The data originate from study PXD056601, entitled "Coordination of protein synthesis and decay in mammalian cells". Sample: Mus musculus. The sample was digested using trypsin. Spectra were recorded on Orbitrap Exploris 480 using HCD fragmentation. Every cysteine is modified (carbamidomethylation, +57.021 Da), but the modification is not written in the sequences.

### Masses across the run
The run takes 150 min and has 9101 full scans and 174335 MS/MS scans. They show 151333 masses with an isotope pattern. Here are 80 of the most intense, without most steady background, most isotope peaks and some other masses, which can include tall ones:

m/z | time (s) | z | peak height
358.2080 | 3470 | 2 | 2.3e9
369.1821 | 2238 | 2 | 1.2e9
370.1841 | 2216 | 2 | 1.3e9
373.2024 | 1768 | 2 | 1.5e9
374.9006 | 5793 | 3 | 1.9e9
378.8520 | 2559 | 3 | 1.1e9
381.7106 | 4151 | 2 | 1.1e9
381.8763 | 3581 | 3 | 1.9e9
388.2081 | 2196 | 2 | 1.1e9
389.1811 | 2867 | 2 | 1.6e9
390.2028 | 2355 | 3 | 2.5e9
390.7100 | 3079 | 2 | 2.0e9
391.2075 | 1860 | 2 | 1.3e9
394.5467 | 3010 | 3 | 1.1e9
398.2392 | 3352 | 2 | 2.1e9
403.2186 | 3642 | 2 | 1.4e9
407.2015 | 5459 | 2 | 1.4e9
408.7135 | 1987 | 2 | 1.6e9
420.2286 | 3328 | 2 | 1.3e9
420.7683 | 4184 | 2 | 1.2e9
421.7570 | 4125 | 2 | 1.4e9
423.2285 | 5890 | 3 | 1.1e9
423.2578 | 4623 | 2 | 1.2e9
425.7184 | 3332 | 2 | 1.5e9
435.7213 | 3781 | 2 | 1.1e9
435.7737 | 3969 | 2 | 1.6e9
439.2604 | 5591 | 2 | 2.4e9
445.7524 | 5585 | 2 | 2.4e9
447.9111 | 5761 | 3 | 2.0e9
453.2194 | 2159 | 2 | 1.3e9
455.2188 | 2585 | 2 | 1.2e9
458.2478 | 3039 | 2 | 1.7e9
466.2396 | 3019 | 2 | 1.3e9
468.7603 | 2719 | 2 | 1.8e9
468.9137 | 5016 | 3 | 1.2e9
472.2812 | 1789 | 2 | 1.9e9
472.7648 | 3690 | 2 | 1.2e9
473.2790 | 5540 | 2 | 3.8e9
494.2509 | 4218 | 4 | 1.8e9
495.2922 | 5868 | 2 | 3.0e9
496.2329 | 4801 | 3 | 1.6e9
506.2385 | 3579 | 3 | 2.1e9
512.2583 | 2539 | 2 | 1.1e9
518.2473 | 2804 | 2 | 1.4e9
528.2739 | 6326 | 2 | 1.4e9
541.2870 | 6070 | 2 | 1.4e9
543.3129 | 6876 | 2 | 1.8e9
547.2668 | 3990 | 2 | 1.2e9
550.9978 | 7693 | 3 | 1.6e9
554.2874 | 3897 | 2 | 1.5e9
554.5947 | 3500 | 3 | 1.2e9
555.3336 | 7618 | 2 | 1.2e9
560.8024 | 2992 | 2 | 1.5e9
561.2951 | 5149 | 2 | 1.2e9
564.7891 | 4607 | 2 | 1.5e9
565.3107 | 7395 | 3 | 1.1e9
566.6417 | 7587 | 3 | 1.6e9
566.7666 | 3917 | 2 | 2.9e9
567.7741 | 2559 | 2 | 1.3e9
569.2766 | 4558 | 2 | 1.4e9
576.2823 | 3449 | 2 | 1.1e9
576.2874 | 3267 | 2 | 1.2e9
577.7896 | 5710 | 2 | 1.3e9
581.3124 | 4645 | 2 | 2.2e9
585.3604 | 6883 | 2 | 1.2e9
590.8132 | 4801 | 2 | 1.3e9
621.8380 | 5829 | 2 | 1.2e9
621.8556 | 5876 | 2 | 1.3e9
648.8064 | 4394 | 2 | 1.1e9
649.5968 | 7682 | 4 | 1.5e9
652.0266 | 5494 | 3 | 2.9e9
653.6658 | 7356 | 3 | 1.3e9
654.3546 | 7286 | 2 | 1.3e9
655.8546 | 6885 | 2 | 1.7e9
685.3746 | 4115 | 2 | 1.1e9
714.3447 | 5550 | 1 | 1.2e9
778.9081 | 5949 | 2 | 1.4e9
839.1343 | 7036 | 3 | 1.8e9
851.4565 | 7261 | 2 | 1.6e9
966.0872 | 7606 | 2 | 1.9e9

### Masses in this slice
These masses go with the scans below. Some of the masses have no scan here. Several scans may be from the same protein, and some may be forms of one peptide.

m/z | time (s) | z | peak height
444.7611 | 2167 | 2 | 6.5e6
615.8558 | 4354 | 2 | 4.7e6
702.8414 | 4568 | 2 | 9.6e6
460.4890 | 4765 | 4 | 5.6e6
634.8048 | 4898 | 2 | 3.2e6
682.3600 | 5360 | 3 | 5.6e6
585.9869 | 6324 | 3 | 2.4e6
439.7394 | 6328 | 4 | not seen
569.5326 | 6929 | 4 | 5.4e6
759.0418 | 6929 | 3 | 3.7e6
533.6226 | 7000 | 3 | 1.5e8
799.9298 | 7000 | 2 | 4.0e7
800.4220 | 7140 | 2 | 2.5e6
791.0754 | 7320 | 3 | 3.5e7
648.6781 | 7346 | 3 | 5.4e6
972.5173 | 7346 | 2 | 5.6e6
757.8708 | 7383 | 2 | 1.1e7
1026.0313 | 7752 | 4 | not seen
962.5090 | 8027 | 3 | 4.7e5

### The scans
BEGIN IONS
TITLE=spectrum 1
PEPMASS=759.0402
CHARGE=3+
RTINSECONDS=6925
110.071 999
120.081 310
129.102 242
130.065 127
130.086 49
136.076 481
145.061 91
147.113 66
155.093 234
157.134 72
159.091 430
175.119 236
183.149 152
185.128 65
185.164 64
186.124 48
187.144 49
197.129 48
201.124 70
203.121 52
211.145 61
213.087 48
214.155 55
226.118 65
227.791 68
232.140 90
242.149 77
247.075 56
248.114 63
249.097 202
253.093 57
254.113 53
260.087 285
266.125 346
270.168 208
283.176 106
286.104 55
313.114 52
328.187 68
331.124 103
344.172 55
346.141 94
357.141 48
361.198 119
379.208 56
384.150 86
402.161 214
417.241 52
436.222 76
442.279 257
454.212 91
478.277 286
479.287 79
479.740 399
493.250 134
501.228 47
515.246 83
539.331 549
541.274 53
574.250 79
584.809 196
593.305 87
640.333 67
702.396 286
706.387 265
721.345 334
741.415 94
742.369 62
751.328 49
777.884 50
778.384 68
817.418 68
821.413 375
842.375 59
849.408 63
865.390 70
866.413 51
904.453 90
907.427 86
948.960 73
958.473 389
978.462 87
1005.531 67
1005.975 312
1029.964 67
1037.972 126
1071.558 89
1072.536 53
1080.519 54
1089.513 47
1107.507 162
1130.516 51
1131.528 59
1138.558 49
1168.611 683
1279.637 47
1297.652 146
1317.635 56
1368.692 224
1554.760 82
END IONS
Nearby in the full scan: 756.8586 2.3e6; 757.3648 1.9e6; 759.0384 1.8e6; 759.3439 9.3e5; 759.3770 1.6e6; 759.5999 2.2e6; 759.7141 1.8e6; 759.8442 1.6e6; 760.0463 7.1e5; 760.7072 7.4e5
Annotation:
175.119 y1 +R
232.140 y2 +G
478.277 y4 +FV
593.305 y5 +D
706.387 y6 +L
821.413 y7 +D
958.473 y8 +H
479.740 y8++
1071.558 y9 +I
1168.611 y10 +P
584.809 y10++
1297.652 y11 +E
1368.692 y12 +A
1554.760 y13 +W
777.884 y13++
948.960 y17++
266.125 b2 +HQ
379.208 b3 +L
493.250 b5 +GG
721.345 b7 +PM
907.427 b8 +W
454.212 b8++
978.462 b9 +A
1107.507 b10 +E
1317.635 b12 +PI
1279.637 y11-H2O
248.114 b2-H2O
249.097 b2-NH3
361.198 b3-H2O
183.149 internal-PI-CO
211.145 internal-PI
214.155 internal-QL-CO
242.149 internal-QL
253.093 internal-HD
110.071 imm H
120.081 imm F
159.091 imm W
778.384 y13++ isotope
ID: HQLGGPMWAEPIHDLDFVGR
Conf.: almost certain
Competing matches: n/a
From: tRNA (guanine(26)-N(2))-dimethyltransferase (Trmt1, Q3TX08)

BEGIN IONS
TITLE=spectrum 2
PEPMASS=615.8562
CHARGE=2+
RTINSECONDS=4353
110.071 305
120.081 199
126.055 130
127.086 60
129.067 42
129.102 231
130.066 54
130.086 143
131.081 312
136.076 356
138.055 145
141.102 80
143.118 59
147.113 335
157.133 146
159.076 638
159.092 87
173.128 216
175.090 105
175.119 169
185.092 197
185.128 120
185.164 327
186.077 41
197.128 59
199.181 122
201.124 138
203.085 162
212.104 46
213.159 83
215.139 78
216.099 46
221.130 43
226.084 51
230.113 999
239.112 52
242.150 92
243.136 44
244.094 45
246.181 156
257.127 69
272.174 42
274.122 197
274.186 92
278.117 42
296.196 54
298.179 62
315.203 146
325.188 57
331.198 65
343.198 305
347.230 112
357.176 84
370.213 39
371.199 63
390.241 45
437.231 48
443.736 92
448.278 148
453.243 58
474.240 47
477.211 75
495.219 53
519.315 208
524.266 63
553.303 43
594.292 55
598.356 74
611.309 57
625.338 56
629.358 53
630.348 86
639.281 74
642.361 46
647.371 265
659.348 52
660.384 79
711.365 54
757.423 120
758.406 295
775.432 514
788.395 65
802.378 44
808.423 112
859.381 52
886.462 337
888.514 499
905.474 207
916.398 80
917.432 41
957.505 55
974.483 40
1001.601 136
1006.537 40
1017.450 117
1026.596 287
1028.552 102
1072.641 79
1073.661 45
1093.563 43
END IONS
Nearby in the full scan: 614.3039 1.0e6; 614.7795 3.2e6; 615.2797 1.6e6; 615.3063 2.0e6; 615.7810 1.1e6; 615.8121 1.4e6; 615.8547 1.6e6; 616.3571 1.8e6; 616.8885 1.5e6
Annotation:
147.113 y1 +K
246.181 y2 +V
347.230 y3 +T
448.278 y4 +T
519.315 y5 +A
647.371 y6 +Q
775.432 y7 +Q
888.514 y8 +I
1001.601 y9 +L
1072.641 y10 +A
159.076 b2 +SA
230.113 b3 +A
343.198 b4 +L
129.102 y1-H2O
130.086 y1-NH3
629.358 y6-H2O
630.348 y6-NH3
757.423 y7-H2O
758.406 y7-NH3
212.104 b3-H2O
325.188 b4-H2O
131.081 a2
315.203 a4
157.133 internal-AL-CO
173.128 internal-TV-CO
185.128 internal-AL
201.124 internal-TV
242.150 internal-IQ
257.127 internal-QQ
ID: SAALIQQATTVK
Conf.: almost certain
Competing matches: n/a
From: Large ribosomal subunit protein uL6 (Rpl9, P51410)

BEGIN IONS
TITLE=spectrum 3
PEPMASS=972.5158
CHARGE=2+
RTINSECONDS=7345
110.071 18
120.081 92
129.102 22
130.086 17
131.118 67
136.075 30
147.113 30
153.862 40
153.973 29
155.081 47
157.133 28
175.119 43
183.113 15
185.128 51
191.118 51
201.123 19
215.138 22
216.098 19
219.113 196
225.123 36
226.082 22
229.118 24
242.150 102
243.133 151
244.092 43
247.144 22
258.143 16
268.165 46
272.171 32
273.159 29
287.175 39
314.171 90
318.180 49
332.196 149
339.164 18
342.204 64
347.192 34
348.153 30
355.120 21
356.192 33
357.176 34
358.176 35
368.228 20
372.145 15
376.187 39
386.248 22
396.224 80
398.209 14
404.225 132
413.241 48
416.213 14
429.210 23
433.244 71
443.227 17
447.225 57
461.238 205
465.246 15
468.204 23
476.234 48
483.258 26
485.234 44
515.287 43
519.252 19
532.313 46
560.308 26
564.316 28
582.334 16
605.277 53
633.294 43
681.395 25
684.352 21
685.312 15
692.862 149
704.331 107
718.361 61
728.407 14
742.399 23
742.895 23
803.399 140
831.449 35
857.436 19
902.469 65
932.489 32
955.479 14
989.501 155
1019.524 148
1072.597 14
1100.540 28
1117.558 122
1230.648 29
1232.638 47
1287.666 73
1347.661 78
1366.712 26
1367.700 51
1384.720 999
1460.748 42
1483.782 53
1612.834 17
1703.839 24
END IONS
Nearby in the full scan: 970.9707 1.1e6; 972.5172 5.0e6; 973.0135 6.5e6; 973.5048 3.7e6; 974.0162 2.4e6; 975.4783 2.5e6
Annotation:
175.119 y1 +R
404.225 y4 +ASA
519.252 y5 +D
633.294 y6 +N
704.331 y7 +A
803.399 y8 +V
902.469 y9 +V
989.501 y10 +S
1117.558 y11 +Q
1230.648 y12 +L
1287.666 y13 +G
1384.720 y14 +P
692.862 y14++
1483.782 y15 +V
742.399 y15++
1612.834 y16 +E
219.113 b2 +FA
332.196 b3 +L
461.238 b4 +E
560.308 b5 +V
1100.540 y11-NH3
1366.712 y14-H2O
1367.700 y14-NH3
684.352 y14-NH3++
443.227 b4-H2O
191.118 a2
433.244 a4
532.313 a5
155.081 internal-PG
157.133 internal-AL-CO
185.128 internal-AL
201.123 internal-EV-CO
215.138 internal-LE-CO
216.098 internal-QS
225.123 internal-LE-H2O
229.118 internal-EV
242.150 internal-LQ
243.133 internal-LE
268.165 internal-PGL
314.171 internal-ALE
342.204 internal-LEV
396.224 internal-PGLQ
413.241 internal-ALEV
483.258 internal-PGLQS
120.081 imm F
742.895 y15++ isotope
ID: FALEVPGLQSVVANDASAR
Conf.: almost certain
Competing matches: n/a
From: tRNA (guanine(26)-N(2))-dimethyltransferase (Trmt1, Q3TX08)

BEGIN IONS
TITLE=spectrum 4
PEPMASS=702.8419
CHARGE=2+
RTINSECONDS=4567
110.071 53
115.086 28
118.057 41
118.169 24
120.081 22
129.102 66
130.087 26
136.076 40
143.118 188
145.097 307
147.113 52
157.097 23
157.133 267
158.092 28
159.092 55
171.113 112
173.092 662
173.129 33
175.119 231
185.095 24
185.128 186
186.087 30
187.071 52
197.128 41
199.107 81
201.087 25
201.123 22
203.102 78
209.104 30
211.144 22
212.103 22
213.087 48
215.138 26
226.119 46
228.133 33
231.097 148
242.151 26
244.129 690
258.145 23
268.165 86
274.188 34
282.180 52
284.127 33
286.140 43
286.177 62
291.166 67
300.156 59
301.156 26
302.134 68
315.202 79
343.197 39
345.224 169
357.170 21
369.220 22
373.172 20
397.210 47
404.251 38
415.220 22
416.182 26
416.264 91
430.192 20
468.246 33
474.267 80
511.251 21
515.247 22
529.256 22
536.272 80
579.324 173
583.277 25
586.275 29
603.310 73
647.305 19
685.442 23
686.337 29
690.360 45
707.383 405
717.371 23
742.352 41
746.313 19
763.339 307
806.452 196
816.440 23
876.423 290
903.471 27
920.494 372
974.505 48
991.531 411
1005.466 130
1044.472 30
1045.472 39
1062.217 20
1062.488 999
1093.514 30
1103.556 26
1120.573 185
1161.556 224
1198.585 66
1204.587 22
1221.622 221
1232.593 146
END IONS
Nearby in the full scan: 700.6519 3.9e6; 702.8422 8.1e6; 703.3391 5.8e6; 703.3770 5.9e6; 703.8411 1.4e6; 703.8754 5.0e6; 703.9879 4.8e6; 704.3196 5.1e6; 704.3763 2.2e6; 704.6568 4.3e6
Annotation:
175.119 y1 +R
345.224 y3 +GL
474.267 y4 +E
603.310 y5 +E
763.339 y6 +C
876.423 y7 +I
1005.466 y8 +E
1062.488 y9 +G
1161.556 y10 +V
1232.593 y11 +A
173.092 b2 +TA
244.129 b3 +A
343.197 b4 +V
529.256 b6 +GE
158.092 y1-NH3
746.313 y6-NH3
373.172 y6-H2O++
1044.472 y9-H2O
226.119 b3-H2O
511.251 b6-H2O
145.097 a2
315.202 a4
129.102 internal-VG-CO
143.118 internal-AV-CO
157.097 internal-VG
171.113 internal-AV
187.071 internal-GE
228.133 internal-AVG
242.151 internal-AAV
286.140 internal-VGE
300.156 internal-GEI
1045.472 y9-H2O isotope
ID: TAAVGEICEEGLR
Conf.: almost certain
Competing matches: n/a
From: tRNA (guanine(26)-N(2))-dimethyltransferase (Trmt1, Q3TX08)

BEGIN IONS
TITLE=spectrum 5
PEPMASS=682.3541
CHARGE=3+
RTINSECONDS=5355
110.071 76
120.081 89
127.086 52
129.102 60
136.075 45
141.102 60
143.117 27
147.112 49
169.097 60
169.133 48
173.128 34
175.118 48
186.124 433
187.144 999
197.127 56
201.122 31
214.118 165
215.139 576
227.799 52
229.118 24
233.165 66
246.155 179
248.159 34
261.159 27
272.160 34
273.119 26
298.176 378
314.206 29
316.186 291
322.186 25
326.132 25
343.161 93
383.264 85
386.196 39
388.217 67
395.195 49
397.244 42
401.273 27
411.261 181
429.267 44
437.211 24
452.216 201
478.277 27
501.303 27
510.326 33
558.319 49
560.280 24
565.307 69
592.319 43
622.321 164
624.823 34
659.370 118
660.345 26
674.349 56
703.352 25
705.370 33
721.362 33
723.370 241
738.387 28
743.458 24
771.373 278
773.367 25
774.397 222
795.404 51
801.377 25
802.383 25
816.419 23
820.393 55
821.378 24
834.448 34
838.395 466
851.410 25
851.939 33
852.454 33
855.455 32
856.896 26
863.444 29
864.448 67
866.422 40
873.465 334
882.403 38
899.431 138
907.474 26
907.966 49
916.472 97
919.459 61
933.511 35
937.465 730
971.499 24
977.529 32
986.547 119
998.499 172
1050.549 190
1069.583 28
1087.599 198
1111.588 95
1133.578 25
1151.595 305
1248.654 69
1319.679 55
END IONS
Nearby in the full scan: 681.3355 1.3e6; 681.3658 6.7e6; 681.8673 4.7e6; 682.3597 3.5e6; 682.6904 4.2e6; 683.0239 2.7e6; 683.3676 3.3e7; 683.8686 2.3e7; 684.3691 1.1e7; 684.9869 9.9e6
Annotation:
175.118 y1 +R
246.155 y2 +A
560.280 y5 +QAD
771.373 y7 +PN
899.431 y8 +Q
998.499 y9 +V
1111.588 y10 +L
1248.654 y11 +H
624.823 y11++
1319.679 y12 +A
660.345 y12++
738.387 y14++ +GV
795.404 y15++ +N
916.472 y17++ +EL
214.118 b2 +NV
343.161 b3 +E
882.403 y8-NH3
907.474 y17-H2O++
907.966 y17-NH3++
326.132 b3-NH3
565.307 b11-NH3++
186.124 a2
322.186 internal-AHL
478.277 internal-HLVQ
110.071 imm H
ID: NVELNGVAHLVQPNQADAR
Conf.: almost certain
Competing matches: n/a
From: tRNA (guanine(26)-N(2))-dimethyltransferase (Trmt1, Q3TX08)

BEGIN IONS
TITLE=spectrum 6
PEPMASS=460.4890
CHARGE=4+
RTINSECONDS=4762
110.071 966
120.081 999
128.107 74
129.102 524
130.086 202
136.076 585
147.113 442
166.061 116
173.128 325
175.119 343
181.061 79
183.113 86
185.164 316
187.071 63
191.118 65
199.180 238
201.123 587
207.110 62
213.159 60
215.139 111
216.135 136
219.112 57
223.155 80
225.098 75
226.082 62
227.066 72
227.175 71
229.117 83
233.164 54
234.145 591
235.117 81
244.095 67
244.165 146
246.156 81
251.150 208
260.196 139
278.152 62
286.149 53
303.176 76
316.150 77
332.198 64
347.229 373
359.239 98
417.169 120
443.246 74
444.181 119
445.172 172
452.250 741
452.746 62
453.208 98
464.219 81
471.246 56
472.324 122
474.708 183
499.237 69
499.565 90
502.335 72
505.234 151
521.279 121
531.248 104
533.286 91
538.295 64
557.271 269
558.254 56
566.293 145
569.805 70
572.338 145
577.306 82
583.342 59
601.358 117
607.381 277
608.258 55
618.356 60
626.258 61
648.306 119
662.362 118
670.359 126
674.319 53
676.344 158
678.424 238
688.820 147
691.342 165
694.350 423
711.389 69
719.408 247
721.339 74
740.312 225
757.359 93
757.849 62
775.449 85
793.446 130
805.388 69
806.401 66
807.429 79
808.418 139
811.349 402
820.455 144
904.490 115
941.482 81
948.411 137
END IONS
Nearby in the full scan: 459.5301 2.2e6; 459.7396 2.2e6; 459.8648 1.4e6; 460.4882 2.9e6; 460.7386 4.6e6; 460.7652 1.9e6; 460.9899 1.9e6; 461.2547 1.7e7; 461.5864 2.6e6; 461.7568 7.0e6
Annotation:
175.119 y1 +R
303.176 y2 +Q
740.312 y5 +NCY
811.349 y6 +A
948.411 y7 +H
474.708 y7++
531.248 y8++ +L
688.820 y11++ +SLD
757.359 y12++ +H
505.234 y12+++
213.159 b2 +IV
286.149 y2-NH3
608.258 y4-H2O
805.388 y13-NH3++
185.164 a2
316.150 internal-SLD
453.208 internal-HSLD
110.071 imm H
136.076 imm Y
ID: IVLHSLDLHANCYQR
Conf.: almost certain
Competing matches: n/a
From: tRNA (guanine(26)-N(2))-dimethyltransferase (Trmt1, Q3TX08)
Probable co-eluting peptide: KLPHELCTLIR, charge 3, m/z 460.60; its peaks: y4 502.335, y5 662.362, y6 775.449, y7 904.490

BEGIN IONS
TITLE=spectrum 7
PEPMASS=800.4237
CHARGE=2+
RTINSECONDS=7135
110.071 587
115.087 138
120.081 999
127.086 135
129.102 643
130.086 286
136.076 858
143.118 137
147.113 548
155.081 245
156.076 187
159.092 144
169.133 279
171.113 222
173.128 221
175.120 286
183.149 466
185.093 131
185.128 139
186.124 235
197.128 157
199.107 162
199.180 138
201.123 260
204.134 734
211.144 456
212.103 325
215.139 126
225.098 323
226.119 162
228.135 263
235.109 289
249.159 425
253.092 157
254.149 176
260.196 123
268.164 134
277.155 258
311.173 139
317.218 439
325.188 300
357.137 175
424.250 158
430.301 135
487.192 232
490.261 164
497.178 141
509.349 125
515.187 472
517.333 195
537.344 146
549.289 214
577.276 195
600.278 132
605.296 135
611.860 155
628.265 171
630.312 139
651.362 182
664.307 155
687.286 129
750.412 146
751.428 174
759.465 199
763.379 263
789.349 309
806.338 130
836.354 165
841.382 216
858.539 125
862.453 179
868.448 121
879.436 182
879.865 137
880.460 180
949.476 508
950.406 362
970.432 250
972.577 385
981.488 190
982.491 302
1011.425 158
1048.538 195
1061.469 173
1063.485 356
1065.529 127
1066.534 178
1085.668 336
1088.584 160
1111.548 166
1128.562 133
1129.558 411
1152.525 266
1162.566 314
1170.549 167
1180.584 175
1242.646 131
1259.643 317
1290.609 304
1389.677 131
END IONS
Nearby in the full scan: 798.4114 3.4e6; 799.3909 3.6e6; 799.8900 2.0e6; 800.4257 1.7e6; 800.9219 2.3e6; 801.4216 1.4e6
Annotation:
147.113 y1 +K
204.134 y2 +G
317.218 y3 +L
430.301 y4 +L
517.333 y5 +S
759.465 y7 +EL
858.539 y8 +V
972.577 y9 +N
1085.668 y10 +I
611.860 y11++ +H
515.187 b4
628.265 b5 +I
841.382 b7 +NV
970.432 b8 +E
1170.549 b10 +LS
129.102 y1-H2O
130.086 y1-NH3
186.124 y2-H2O
497.178 b4-H2O
1152.525 b10-H2O
235.109 a2
487.192 a4
600.278 a5
110.071 imm H
120.081 imm F
ID: DFN(deam)HINVELSLLGK
Conf.: highly likely
Competing matches: n/a
From: Large ribosomal subunit protein uL6 (Rpl9, P51410)

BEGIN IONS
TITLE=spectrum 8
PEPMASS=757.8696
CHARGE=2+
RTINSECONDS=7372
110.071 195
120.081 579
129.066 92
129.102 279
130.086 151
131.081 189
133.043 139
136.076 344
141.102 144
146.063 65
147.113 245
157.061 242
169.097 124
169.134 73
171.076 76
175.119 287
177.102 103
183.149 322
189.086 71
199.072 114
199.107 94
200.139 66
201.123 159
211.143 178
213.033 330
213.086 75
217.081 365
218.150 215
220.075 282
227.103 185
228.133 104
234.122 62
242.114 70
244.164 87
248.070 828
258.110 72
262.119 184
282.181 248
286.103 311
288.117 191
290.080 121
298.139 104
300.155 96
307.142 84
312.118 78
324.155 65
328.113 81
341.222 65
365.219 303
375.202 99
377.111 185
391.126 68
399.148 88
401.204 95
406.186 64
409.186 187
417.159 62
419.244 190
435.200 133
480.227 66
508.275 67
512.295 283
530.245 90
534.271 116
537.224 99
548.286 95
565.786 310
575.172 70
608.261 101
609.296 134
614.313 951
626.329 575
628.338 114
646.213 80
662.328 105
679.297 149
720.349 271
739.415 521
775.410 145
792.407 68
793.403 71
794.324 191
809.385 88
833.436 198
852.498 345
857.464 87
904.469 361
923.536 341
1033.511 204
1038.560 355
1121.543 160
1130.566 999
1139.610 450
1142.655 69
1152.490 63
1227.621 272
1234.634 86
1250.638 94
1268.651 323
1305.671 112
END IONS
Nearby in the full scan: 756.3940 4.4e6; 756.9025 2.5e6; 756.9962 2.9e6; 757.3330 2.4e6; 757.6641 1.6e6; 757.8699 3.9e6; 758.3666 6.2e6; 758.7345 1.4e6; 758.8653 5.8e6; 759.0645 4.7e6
Annotation:
175.119 y1 +R
419.244 y3 +IM
534.271 y4 +D
720.349 y5 +W
833.436 y6 +L
904.469 y7 +A
1033.511 y8 +E
1130.566 y9 +P
565.786 y9++
1227.621 y10 +P
614.313 y10++
217.081 b2 +TD
288.117 b3 +A
199.072 b2-H2O
189.086 a2
298.139 internal-PEA
324.155 internal-PPE
508.275 internal-PPEAL
ID: TDAPPEALWDIMR
Conf.: almost certain
Competing matches: n/a
From: tRNA (guanine(26)-N(2))-dimethyltransferase (Trmt1, Q3TX08)

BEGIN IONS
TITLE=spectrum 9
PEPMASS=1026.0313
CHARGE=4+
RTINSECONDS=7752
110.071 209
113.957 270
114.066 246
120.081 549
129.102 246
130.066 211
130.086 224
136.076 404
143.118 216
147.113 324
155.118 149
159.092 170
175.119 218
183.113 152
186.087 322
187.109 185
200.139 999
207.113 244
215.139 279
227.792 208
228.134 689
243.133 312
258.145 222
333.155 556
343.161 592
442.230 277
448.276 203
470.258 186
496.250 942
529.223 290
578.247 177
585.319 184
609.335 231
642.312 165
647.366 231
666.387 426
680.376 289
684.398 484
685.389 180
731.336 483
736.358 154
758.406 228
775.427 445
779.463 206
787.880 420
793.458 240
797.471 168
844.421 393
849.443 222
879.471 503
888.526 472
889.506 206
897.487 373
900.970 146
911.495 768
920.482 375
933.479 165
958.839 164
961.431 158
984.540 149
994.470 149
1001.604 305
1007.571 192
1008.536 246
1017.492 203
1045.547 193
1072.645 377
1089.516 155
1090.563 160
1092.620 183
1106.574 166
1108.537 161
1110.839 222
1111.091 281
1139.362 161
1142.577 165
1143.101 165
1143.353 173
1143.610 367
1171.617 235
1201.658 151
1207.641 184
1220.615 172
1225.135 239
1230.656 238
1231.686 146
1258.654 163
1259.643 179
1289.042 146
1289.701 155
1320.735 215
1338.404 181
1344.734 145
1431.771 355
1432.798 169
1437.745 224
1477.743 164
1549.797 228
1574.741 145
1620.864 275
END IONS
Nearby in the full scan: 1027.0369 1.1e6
Compared with scan 2, this peptide measures about 2870.40 Da heavier. The peaks in common include scan 2's y1, y4, y6, y7, y8, y9 and y10.
Annotation:
147.113 y1 +K
448.276 y4 +TTV
647.366 y6 +QA
775.427 y7 +Q
888.526 y8 +I
1001.604 y9 +L
1072.645 y10 +A
1344.734 y13 +NSA
1431.771 y14 +S
1207.641 y23++
1320.735 y25++ +LI
258.145 b3 +TGV
961.431 b10
1089.516 b11 +Q
731.336 b14++ +KDE
1574.741 b15 +L
787.880 b15++
844.421 b16++ +I
900.970 b17++ +L
1108.537 b21++
129.102 y1-H2O
130.086 y1-NH3
758.406 y7-NH3
1142.577 y22-NH3++
228.134 internal-GVA
343.161 internal-NDI
ID: TGVACSVSQAQKDELILEGNDIELVSNSAALIQQATTVK
Conf.: highly likely
Competing matches: n/a
From: Large ribosomal subunit protein uL6 (Rpl9, P51410)

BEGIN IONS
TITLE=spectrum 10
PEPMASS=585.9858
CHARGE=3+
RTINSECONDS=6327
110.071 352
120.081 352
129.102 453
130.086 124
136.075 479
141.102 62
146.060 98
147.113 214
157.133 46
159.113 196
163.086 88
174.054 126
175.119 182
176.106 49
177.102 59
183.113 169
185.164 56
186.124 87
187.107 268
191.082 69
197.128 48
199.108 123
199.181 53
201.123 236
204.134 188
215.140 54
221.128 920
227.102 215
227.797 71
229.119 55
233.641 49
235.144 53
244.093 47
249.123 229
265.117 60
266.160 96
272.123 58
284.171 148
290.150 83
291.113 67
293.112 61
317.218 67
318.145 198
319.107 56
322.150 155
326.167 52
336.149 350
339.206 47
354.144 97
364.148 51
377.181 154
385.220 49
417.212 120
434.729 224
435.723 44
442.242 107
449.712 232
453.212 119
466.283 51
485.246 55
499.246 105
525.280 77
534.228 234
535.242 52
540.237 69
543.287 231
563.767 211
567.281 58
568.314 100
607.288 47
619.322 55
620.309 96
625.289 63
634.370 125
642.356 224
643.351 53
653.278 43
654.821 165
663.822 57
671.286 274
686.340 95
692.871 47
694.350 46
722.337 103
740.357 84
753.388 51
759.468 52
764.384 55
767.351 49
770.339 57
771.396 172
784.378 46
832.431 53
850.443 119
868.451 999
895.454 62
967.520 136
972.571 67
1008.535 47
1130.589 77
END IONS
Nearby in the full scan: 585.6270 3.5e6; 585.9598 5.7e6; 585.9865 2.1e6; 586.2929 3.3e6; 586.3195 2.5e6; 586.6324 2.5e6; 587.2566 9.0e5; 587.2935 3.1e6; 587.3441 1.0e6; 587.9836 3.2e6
Against scan 7, the neutral mass is about 156.10 Da heavier. The peaks in common include scan 7's y1, y2, y3, y7 and y9. Moved by the same mass: that scan's b4 to 671.286 (b5 here), b5 to 784.378 (b6 here).
Annotation:
147.113 y1 +K
204.134 y2 +G
317.218 y3 +L
159.113 y3++
759.468 y7
972.571 y9 +NV
534.228 b4
671.286 b5 +H
336.149 b5++
784.378 b6 +I
449.712 b7++ +N
499.246 b8++ +V
563.767 b9++ +E
620.309 b10++ +L
663.822 b11++ +S
129.102 y1-H2O
130.086 y1-NH3
186.124 y2-H2O
187.107 y2-NH3
653.278 b5-H2O
767.351 b6-NH3
654.821 b11-H2O++
110.071 imm H
120.081 imm F
ID: RDFN(deam)HINVELSLLGK
Conf.: highly likely
Competing matches: n/a
From: Large ribosomal subunit protein uL6 (Rpl9, P51410)

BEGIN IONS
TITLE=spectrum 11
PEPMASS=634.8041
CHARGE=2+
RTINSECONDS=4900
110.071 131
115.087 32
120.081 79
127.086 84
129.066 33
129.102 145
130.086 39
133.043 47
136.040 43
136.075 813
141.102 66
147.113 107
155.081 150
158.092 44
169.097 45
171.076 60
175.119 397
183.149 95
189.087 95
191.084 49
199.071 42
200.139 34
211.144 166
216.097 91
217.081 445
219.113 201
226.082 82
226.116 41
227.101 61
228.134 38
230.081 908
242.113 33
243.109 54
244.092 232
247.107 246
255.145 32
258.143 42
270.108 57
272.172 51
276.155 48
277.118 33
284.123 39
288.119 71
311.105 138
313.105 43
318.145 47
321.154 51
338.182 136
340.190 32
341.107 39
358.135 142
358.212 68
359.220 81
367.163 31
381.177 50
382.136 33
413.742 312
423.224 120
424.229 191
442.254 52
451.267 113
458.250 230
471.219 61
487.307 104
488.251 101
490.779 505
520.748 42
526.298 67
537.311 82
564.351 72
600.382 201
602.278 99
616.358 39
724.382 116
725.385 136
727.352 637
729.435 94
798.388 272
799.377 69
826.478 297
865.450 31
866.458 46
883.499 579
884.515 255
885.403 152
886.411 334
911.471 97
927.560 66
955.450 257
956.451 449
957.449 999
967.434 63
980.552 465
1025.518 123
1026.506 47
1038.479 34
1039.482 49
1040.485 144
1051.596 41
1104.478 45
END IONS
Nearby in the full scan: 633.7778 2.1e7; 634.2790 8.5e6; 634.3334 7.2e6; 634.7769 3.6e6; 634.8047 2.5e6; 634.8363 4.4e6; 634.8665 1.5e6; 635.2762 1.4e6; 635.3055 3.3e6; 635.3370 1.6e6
Annotation:
175.119 y1 +R
272.172 y2 +P
458.250 y3 +W
727.352 y6 +PGD
798.388 y7 +A
911.471 y8 +L
1025.518 y9 +N
244.092 b2 +NE
358.135 b3 +N
471.219 b4 +L
158.092 y1-NH3
255.145 y2-NH3
226.082 b2-H2O
341.107 b3-NH3
216.097 a2
ID: NENLAPGDWPR
Conf.: almost certain
Competing matches: n/a
From: tRNA (guanine(26)-N(2))-dimethyltransferase (Trmt1, Q3TX08)
Probable co-eluting peptide: YM(ox)ACCLLYR, charge 2, m/z 633.28; its peaks: b2 311.105, y2 338.182, y3 451.267, y4 564.351, y5 724.382, y7 955.450

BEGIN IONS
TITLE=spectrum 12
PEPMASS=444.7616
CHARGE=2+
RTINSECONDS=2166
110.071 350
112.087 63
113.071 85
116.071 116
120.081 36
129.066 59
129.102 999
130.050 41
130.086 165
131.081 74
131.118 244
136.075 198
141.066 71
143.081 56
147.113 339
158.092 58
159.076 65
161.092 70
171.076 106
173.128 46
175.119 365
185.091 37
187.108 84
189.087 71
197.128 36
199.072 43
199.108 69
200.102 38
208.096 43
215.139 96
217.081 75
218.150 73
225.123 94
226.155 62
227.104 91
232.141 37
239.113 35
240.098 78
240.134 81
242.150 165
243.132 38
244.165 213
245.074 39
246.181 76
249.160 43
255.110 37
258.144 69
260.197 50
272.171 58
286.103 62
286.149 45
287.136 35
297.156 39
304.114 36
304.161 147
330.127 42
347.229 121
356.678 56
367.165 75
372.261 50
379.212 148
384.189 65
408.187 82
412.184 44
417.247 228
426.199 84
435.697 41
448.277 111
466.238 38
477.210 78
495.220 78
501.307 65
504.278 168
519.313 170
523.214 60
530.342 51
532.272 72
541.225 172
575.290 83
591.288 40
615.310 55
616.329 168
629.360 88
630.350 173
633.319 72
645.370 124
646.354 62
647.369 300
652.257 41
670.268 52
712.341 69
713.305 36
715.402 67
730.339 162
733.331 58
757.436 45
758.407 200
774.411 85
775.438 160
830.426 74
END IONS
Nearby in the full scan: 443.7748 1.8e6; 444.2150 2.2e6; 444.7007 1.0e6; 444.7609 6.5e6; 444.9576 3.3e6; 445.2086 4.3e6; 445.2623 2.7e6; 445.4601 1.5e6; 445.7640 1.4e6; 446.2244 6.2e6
Against scan 2, the neutral mass is about 342.19 Da lighter. Shared peaks include that scan's y1, y2, y3, y4, y5 and y6.
Annotation:
147.113 y1 +K
246.181 y2 +V
347.229 y3 +T
448.277 y4 +T
519.313 y5 +A
647.369 y6 +Q
242.150 b2 +IQ
129.102 y1-H2O
130.086 y1-NH3
501.307 y5-H2O
629.360 y6-H2O
630.350 y6-NH3
758.407 y7-NH3
379.212 y7-H2O++
225.123 b2-NH3
ID: IQQATTVK
Conf.: almost certain
Competing matches: n/a
From: Large ribosomal subunit protein uL6 (Rpl9, P51410)

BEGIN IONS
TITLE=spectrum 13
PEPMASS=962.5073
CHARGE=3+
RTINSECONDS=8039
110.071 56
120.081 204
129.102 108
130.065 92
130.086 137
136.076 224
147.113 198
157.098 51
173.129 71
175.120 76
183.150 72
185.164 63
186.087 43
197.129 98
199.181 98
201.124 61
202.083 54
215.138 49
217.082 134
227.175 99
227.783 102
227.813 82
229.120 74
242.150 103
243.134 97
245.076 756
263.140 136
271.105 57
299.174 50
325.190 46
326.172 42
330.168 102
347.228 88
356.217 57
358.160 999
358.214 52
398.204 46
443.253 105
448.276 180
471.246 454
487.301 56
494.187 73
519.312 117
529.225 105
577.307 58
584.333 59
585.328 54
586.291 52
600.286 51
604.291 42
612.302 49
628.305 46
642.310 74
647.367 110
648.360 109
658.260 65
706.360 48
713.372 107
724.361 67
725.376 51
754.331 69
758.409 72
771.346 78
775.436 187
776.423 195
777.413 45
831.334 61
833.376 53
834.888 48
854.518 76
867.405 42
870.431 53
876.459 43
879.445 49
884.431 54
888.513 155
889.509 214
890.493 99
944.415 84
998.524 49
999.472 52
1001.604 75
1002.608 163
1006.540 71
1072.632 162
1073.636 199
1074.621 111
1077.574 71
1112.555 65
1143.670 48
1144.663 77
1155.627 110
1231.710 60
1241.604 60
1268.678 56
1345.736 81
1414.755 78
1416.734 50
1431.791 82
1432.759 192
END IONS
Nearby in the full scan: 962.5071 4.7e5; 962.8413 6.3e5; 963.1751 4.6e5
Against scan 9, this peptide measures about 1215.60 Da lighter. The peaks in common include scan 9's y1, y4, y6, y7, y8, y9 and y10.
Annotation:
147.113 y1 +K
347.228 y3 +TV
448.276 y4 +T
519.312 y5 +A
647.367 y6 +Q
775.436 y7 +Q
888.513 y8 +I
1001.604 y9 +L
1072.632 y10 +A
1143.670 y11 +A
1345.736 y13 +N(deam)S
1432.759 y14 +S
245.076 b2 +DE
358.160 b3 +L
471.246 b4 +I
584.333 b5 +L
713.372 b6 +E
884.431 b8 +GN
999.472 b9 +D
1112.555 b10 +I
1241.604 b11 +E
129.102 y1-H2O
130.086 y1-NH3
758.409 y7-NH3
1414.755 y14-H2O
867.405 b8-NH3
217.082 a2
330.168 a3
443.253 a4
173.129 internal-TV-CO
199.181 internal-LI-CO
201.124 internal-TV
215.138 internal-EL-CO
227.175 internal-LI
229.120 internal-DI
242.150 internal-IQ
243.134 internal-EL
356.217 internal-ELI
1073.636 y10 isotope
ID: DELILEGNDIELVSN(deam)SAALIQQATTVK
Conf.: more likely than not
Competing matches: DELILEGNDIELVSNSAALIQQATTVK with an M+1 precursor (less likely)
From: Large ribosomal subunit protein uL6 (Rpl9, P51410)

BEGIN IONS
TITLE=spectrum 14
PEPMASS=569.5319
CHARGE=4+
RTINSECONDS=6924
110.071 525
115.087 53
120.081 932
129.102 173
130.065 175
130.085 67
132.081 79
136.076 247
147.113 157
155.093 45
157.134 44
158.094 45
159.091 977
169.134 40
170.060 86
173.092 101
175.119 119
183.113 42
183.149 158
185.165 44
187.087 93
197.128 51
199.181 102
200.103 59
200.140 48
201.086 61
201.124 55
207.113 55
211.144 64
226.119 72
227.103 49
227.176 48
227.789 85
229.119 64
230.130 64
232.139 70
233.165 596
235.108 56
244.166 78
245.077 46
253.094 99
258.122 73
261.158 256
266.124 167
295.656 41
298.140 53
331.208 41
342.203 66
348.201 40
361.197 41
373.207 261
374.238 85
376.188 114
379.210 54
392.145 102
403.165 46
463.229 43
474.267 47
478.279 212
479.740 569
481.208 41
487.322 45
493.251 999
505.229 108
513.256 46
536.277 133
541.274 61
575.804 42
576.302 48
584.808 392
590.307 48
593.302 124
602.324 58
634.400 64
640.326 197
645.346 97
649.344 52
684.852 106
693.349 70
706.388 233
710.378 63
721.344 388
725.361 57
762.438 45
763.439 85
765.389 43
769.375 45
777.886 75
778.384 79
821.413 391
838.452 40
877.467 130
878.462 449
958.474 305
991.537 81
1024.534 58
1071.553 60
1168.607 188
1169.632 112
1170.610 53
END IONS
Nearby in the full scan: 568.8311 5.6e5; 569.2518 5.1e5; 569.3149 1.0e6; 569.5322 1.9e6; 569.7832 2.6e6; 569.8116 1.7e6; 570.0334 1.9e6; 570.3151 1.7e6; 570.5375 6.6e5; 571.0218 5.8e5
The same neutral mass as scan 1, in a different charge state and at about the same time. Recurring here: scan 1's y6, y7, y8, y8++, y9, y10, y10++ and y13++.
Annotation:
175.119 y1 +R
232.139 y2 +G
331.208 y3 +V
478.279 y4 +F
593.302 y5 +D
706.388 y6 +L
821.413 y7 +D
958.474 y8 +H
479.740 y8++
1071.553 y9 +I
536.277 y9++
1168.607 y10 +P
584.808 y10++
684.852 y12++ +AE
777.886 y13++ +W
266.124 b2 +HQ
379.210 b3 +L
493.251 b5 +GG
590.307 b6 +P
295.656 b6++
721.344 b7 +M
158.094 y1-NH3
575.804 y10-H2O++
576.302 y10-NH3++
640.326 y11-H2O++
769.375 y13-NH3++
361.197 b3-H2O
693.349 a7
173.092 internal-AE-CO
183.149 internal-PI-CO
201.086 internal-AE
201.124 internal-DL-CO
211.144 internal-PI
227.103 internal-EP
229.119 internal-DL
230.130 internal-WA-CO
253.094 internal-HD
258.122 internal-WA
298.140 internal-AEP
348.201 internal-PIH
376.188 internal-LDF
463.229 internal-PIHD
110.071 imm H
120.081 imm F
159.091 imm W
778.384 y13++ isotope
ID: HQLGGPMWAEPIHDLDFVGR
Conf.: almost certain
Competing matches: n/a
From: tRNA (guanine(26)-N(2))-dimethyltransferase (Trmt1, Q3TX08)

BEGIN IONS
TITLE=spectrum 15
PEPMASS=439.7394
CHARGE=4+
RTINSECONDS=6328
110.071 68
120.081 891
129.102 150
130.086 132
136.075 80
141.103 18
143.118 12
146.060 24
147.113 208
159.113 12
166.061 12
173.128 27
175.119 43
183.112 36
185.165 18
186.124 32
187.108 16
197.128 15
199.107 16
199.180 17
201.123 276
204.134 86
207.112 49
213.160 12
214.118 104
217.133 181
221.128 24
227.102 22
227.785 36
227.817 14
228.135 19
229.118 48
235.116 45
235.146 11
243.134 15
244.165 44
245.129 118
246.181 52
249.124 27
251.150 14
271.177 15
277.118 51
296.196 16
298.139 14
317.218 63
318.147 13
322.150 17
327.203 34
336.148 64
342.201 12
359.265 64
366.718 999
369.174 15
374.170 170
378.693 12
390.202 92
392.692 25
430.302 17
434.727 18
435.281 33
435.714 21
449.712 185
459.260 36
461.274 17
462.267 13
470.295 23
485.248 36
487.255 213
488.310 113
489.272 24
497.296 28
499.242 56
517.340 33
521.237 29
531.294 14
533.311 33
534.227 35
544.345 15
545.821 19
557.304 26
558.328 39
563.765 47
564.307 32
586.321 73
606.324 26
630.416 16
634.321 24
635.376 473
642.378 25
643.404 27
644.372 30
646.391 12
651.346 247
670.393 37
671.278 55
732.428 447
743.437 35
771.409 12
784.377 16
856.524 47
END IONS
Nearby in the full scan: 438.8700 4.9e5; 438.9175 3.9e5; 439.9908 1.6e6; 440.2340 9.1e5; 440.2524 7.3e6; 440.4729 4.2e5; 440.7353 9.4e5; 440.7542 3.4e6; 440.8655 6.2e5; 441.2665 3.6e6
Same neutral mass as scan 10, at another charge and at about the same time. Shared peaks include that scan's b6, b7++, b8++, b9++, y1, y2, y3 and y3++.
Annotation:
147.113 y1 +K
204.134 y2 +G
317.218 y3 +L
159.113 y3++
430.302 y4 +L
517.340 y5 +S
630.416 y6 +L
534.227 b4
671.278 b5 +H
336.148 b5++
784.377 b6 +I
392.692 b6++
449.712 b7++ +N
499.242 b8++ +V
563.765 b9++ +E
129.102 y1-H2O
130.086 y1-NH3
186.124 y2-H2O
187.108 y2-NH3
327.203 internal-INV
342.201 internal-VEL
110.071 imm H
120.081 imm F
ID: RDFN(deam)HINVELSLLGK
Conf.: highly likely
Competing matches: n/a
From: Large ribosomal subunit protein uL6 (Rpl9, P51410)

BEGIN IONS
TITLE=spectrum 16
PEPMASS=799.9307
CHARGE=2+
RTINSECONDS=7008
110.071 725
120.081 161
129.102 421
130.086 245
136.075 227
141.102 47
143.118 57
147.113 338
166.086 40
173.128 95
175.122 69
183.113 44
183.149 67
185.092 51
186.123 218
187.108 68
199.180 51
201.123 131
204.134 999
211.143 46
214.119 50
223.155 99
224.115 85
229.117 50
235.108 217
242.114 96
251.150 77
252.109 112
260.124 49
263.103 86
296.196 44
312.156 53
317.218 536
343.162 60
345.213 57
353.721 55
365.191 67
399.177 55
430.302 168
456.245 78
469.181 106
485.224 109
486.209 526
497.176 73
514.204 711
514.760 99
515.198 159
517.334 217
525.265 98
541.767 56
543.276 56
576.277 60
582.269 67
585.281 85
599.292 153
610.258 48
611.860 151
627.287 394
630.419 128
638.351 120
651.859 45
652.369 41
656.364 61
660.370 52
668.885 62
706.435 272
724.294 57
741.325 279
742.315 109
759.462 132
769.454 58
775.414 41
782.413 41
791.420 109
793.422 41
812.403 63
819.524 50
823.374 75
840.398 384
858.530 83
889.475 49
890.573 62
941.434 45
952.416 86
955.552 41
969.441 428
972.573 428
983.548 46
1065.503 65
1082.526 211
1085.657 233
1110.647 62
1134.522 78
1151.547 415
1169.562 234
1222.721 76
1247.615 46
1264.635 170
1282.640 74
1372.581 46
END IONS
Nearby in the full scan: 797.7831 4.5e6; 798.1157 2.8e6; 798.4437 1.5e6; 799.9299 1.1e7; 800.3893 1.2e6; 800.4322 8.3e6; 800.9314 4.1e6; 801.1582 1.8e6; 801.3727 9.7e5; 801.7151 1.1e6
Against scan 7, this peptide measures about 0.99 Da lighter. Recurring here: that scan's y3, y4, y5, y7, y8, y9, y10 and y11++. Shifted by that mass: that scan's b4 to 514.204, b5 to 627.287, b7 to 840.398, b8 to 969.441, b10 to 1169.562.
Annotation:
147.113 y1 +K
204.134 y2 +G
317.218 y3 +L
430.302 y4 +L
517.334 y5 +S
630.419 y6 +L
759.462 y7 +E
858.530 y8 +V
972.573 y9 +N
1085.657 y10 +I
1222.721 y11 +H
611.860 y11++
668.885 y12++ +N
263.103 b2 +DF
514.204 b4 +NH
627.287 b5 +I
741.325 b6 +N
840.398 b7 +V
969.441 b8 +E
485.224 b8++
1082.526 b9 +L
541.767 b9++
1169.562 b10 +S
585.281 b10++
1282.640 b11 +L
129.102 y1-H2O
130.086 y1-NH3
186.123 y2-H2O
187.108 y2-NH3
955.552 y9-NH3
660.370 y12-NH3++
497.176 b4-NH3
610.258 b5-NH3
823.374 b7-NH3
952.416 b8-NH3
1065.503 b9-NH3
1151.547 b10-H2O
576.277 b10-H2O++
1264.635 b11-H2O
235.108 a2
486.209 a4
599.292 a5
812.403 a7
791.420 precursor-NH3++
173.128 internal-LS-CO
183.113 internal-LS-H2O
201.123 internal-LS
214.119 internal-NV
223.155 internal-HI-CO
224.115 internal-NH-CO
229.117 internal-VE
251.150 internal-HI
252.109 internal-NH
343.162 internal-NVE
365.191 internal-NHI
399.177 internal-FNH
456.245 internal-INVE
110.071 imm H
120.081 imm F
ID: DFNHINVELSLLGK
Conf.: almost certain
Competing matches: n/a
From: Large ribosomal subunit protein uL6 (Rpl9, P51410)
Probable co-eluting peptide: TTGIVM(ox)DSGDGVTHTVPIYEGYALPHAILR, charge 4, m/z 800.66; its peaks: b3 260.124, y6 706.435, y7 819.524, y10 1110.647

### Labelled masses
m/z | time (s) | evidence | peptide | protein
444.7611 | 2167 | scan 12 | IQQATTVK | Rpl9
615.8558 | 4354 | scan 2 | SAALIQQATTVK | Rpl9
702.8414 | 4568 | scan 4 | TAAVGEICEEGLR | Trmt1
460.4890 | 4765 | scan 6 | IVLHSLDLHANCYQR | Trmt1
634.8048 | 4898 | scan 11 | NENLAPGDWPR | Trmt1
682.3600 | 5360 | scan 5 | NVELNGVAHLVQPNQADAR | Trmt1
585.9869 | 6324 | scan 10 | RDFN(deam)HINVELSLLGK | Rpl9
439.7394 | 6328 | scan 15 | RDFN(deam)HINVELSLLGK | Rpl9
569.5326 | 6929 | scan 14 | HQLGGPMWAEPIHDLDFVGR | Trmt1
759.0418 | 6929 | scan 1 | HQLGGPMWAEPIHDLDFVGR | Trmt1
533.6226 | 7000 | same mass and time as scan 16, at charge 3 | DFNHINVELSLLGK | Rpl9
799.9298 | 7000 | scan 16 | DFNHINVELSLLGK | Rpl9
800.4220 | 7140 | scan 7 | DFN(deam)HINVELSLLGK | Rpl9
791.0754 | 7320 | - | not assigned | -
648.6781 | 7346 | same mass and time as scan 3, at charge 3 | FALEVPGLQSVVANDASAR | Trmt1
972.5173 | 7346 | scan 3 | FALEVPGLQSVVANDASAR | Trmt1
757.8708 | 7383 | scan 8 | TDAPPEALWDIMR | Trmt1
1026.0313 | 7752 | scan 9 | TGVACSVSQAQKDELILEGNDIELVSNSAALIQQATTVK | Rpl9
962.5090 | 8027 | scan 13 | DELILEGNDIELVSN(deam)SAALIQQATTVK (modification uncertain) | Rpl9

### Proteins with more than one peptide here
- Scans 1, 3, 4, 5, 6, 8, 11 and 14: 7 peptides of tRNA (guanine(26)-N(2))-dimethyltransferase (Trmt1, Q3TX08). These scans cover residues 131-154, 169-187, 195-213, 293-307, 390-409 and 487-499 of its 663 residues.
- Scans 2, 7, 9, 10, 12, 13, 15 and 16: 6 peptides of Large ribosomal subunit protein uL6 (Rpl9, P51410). These scans cover residues 36-50 and 130-168 of its 192 residues.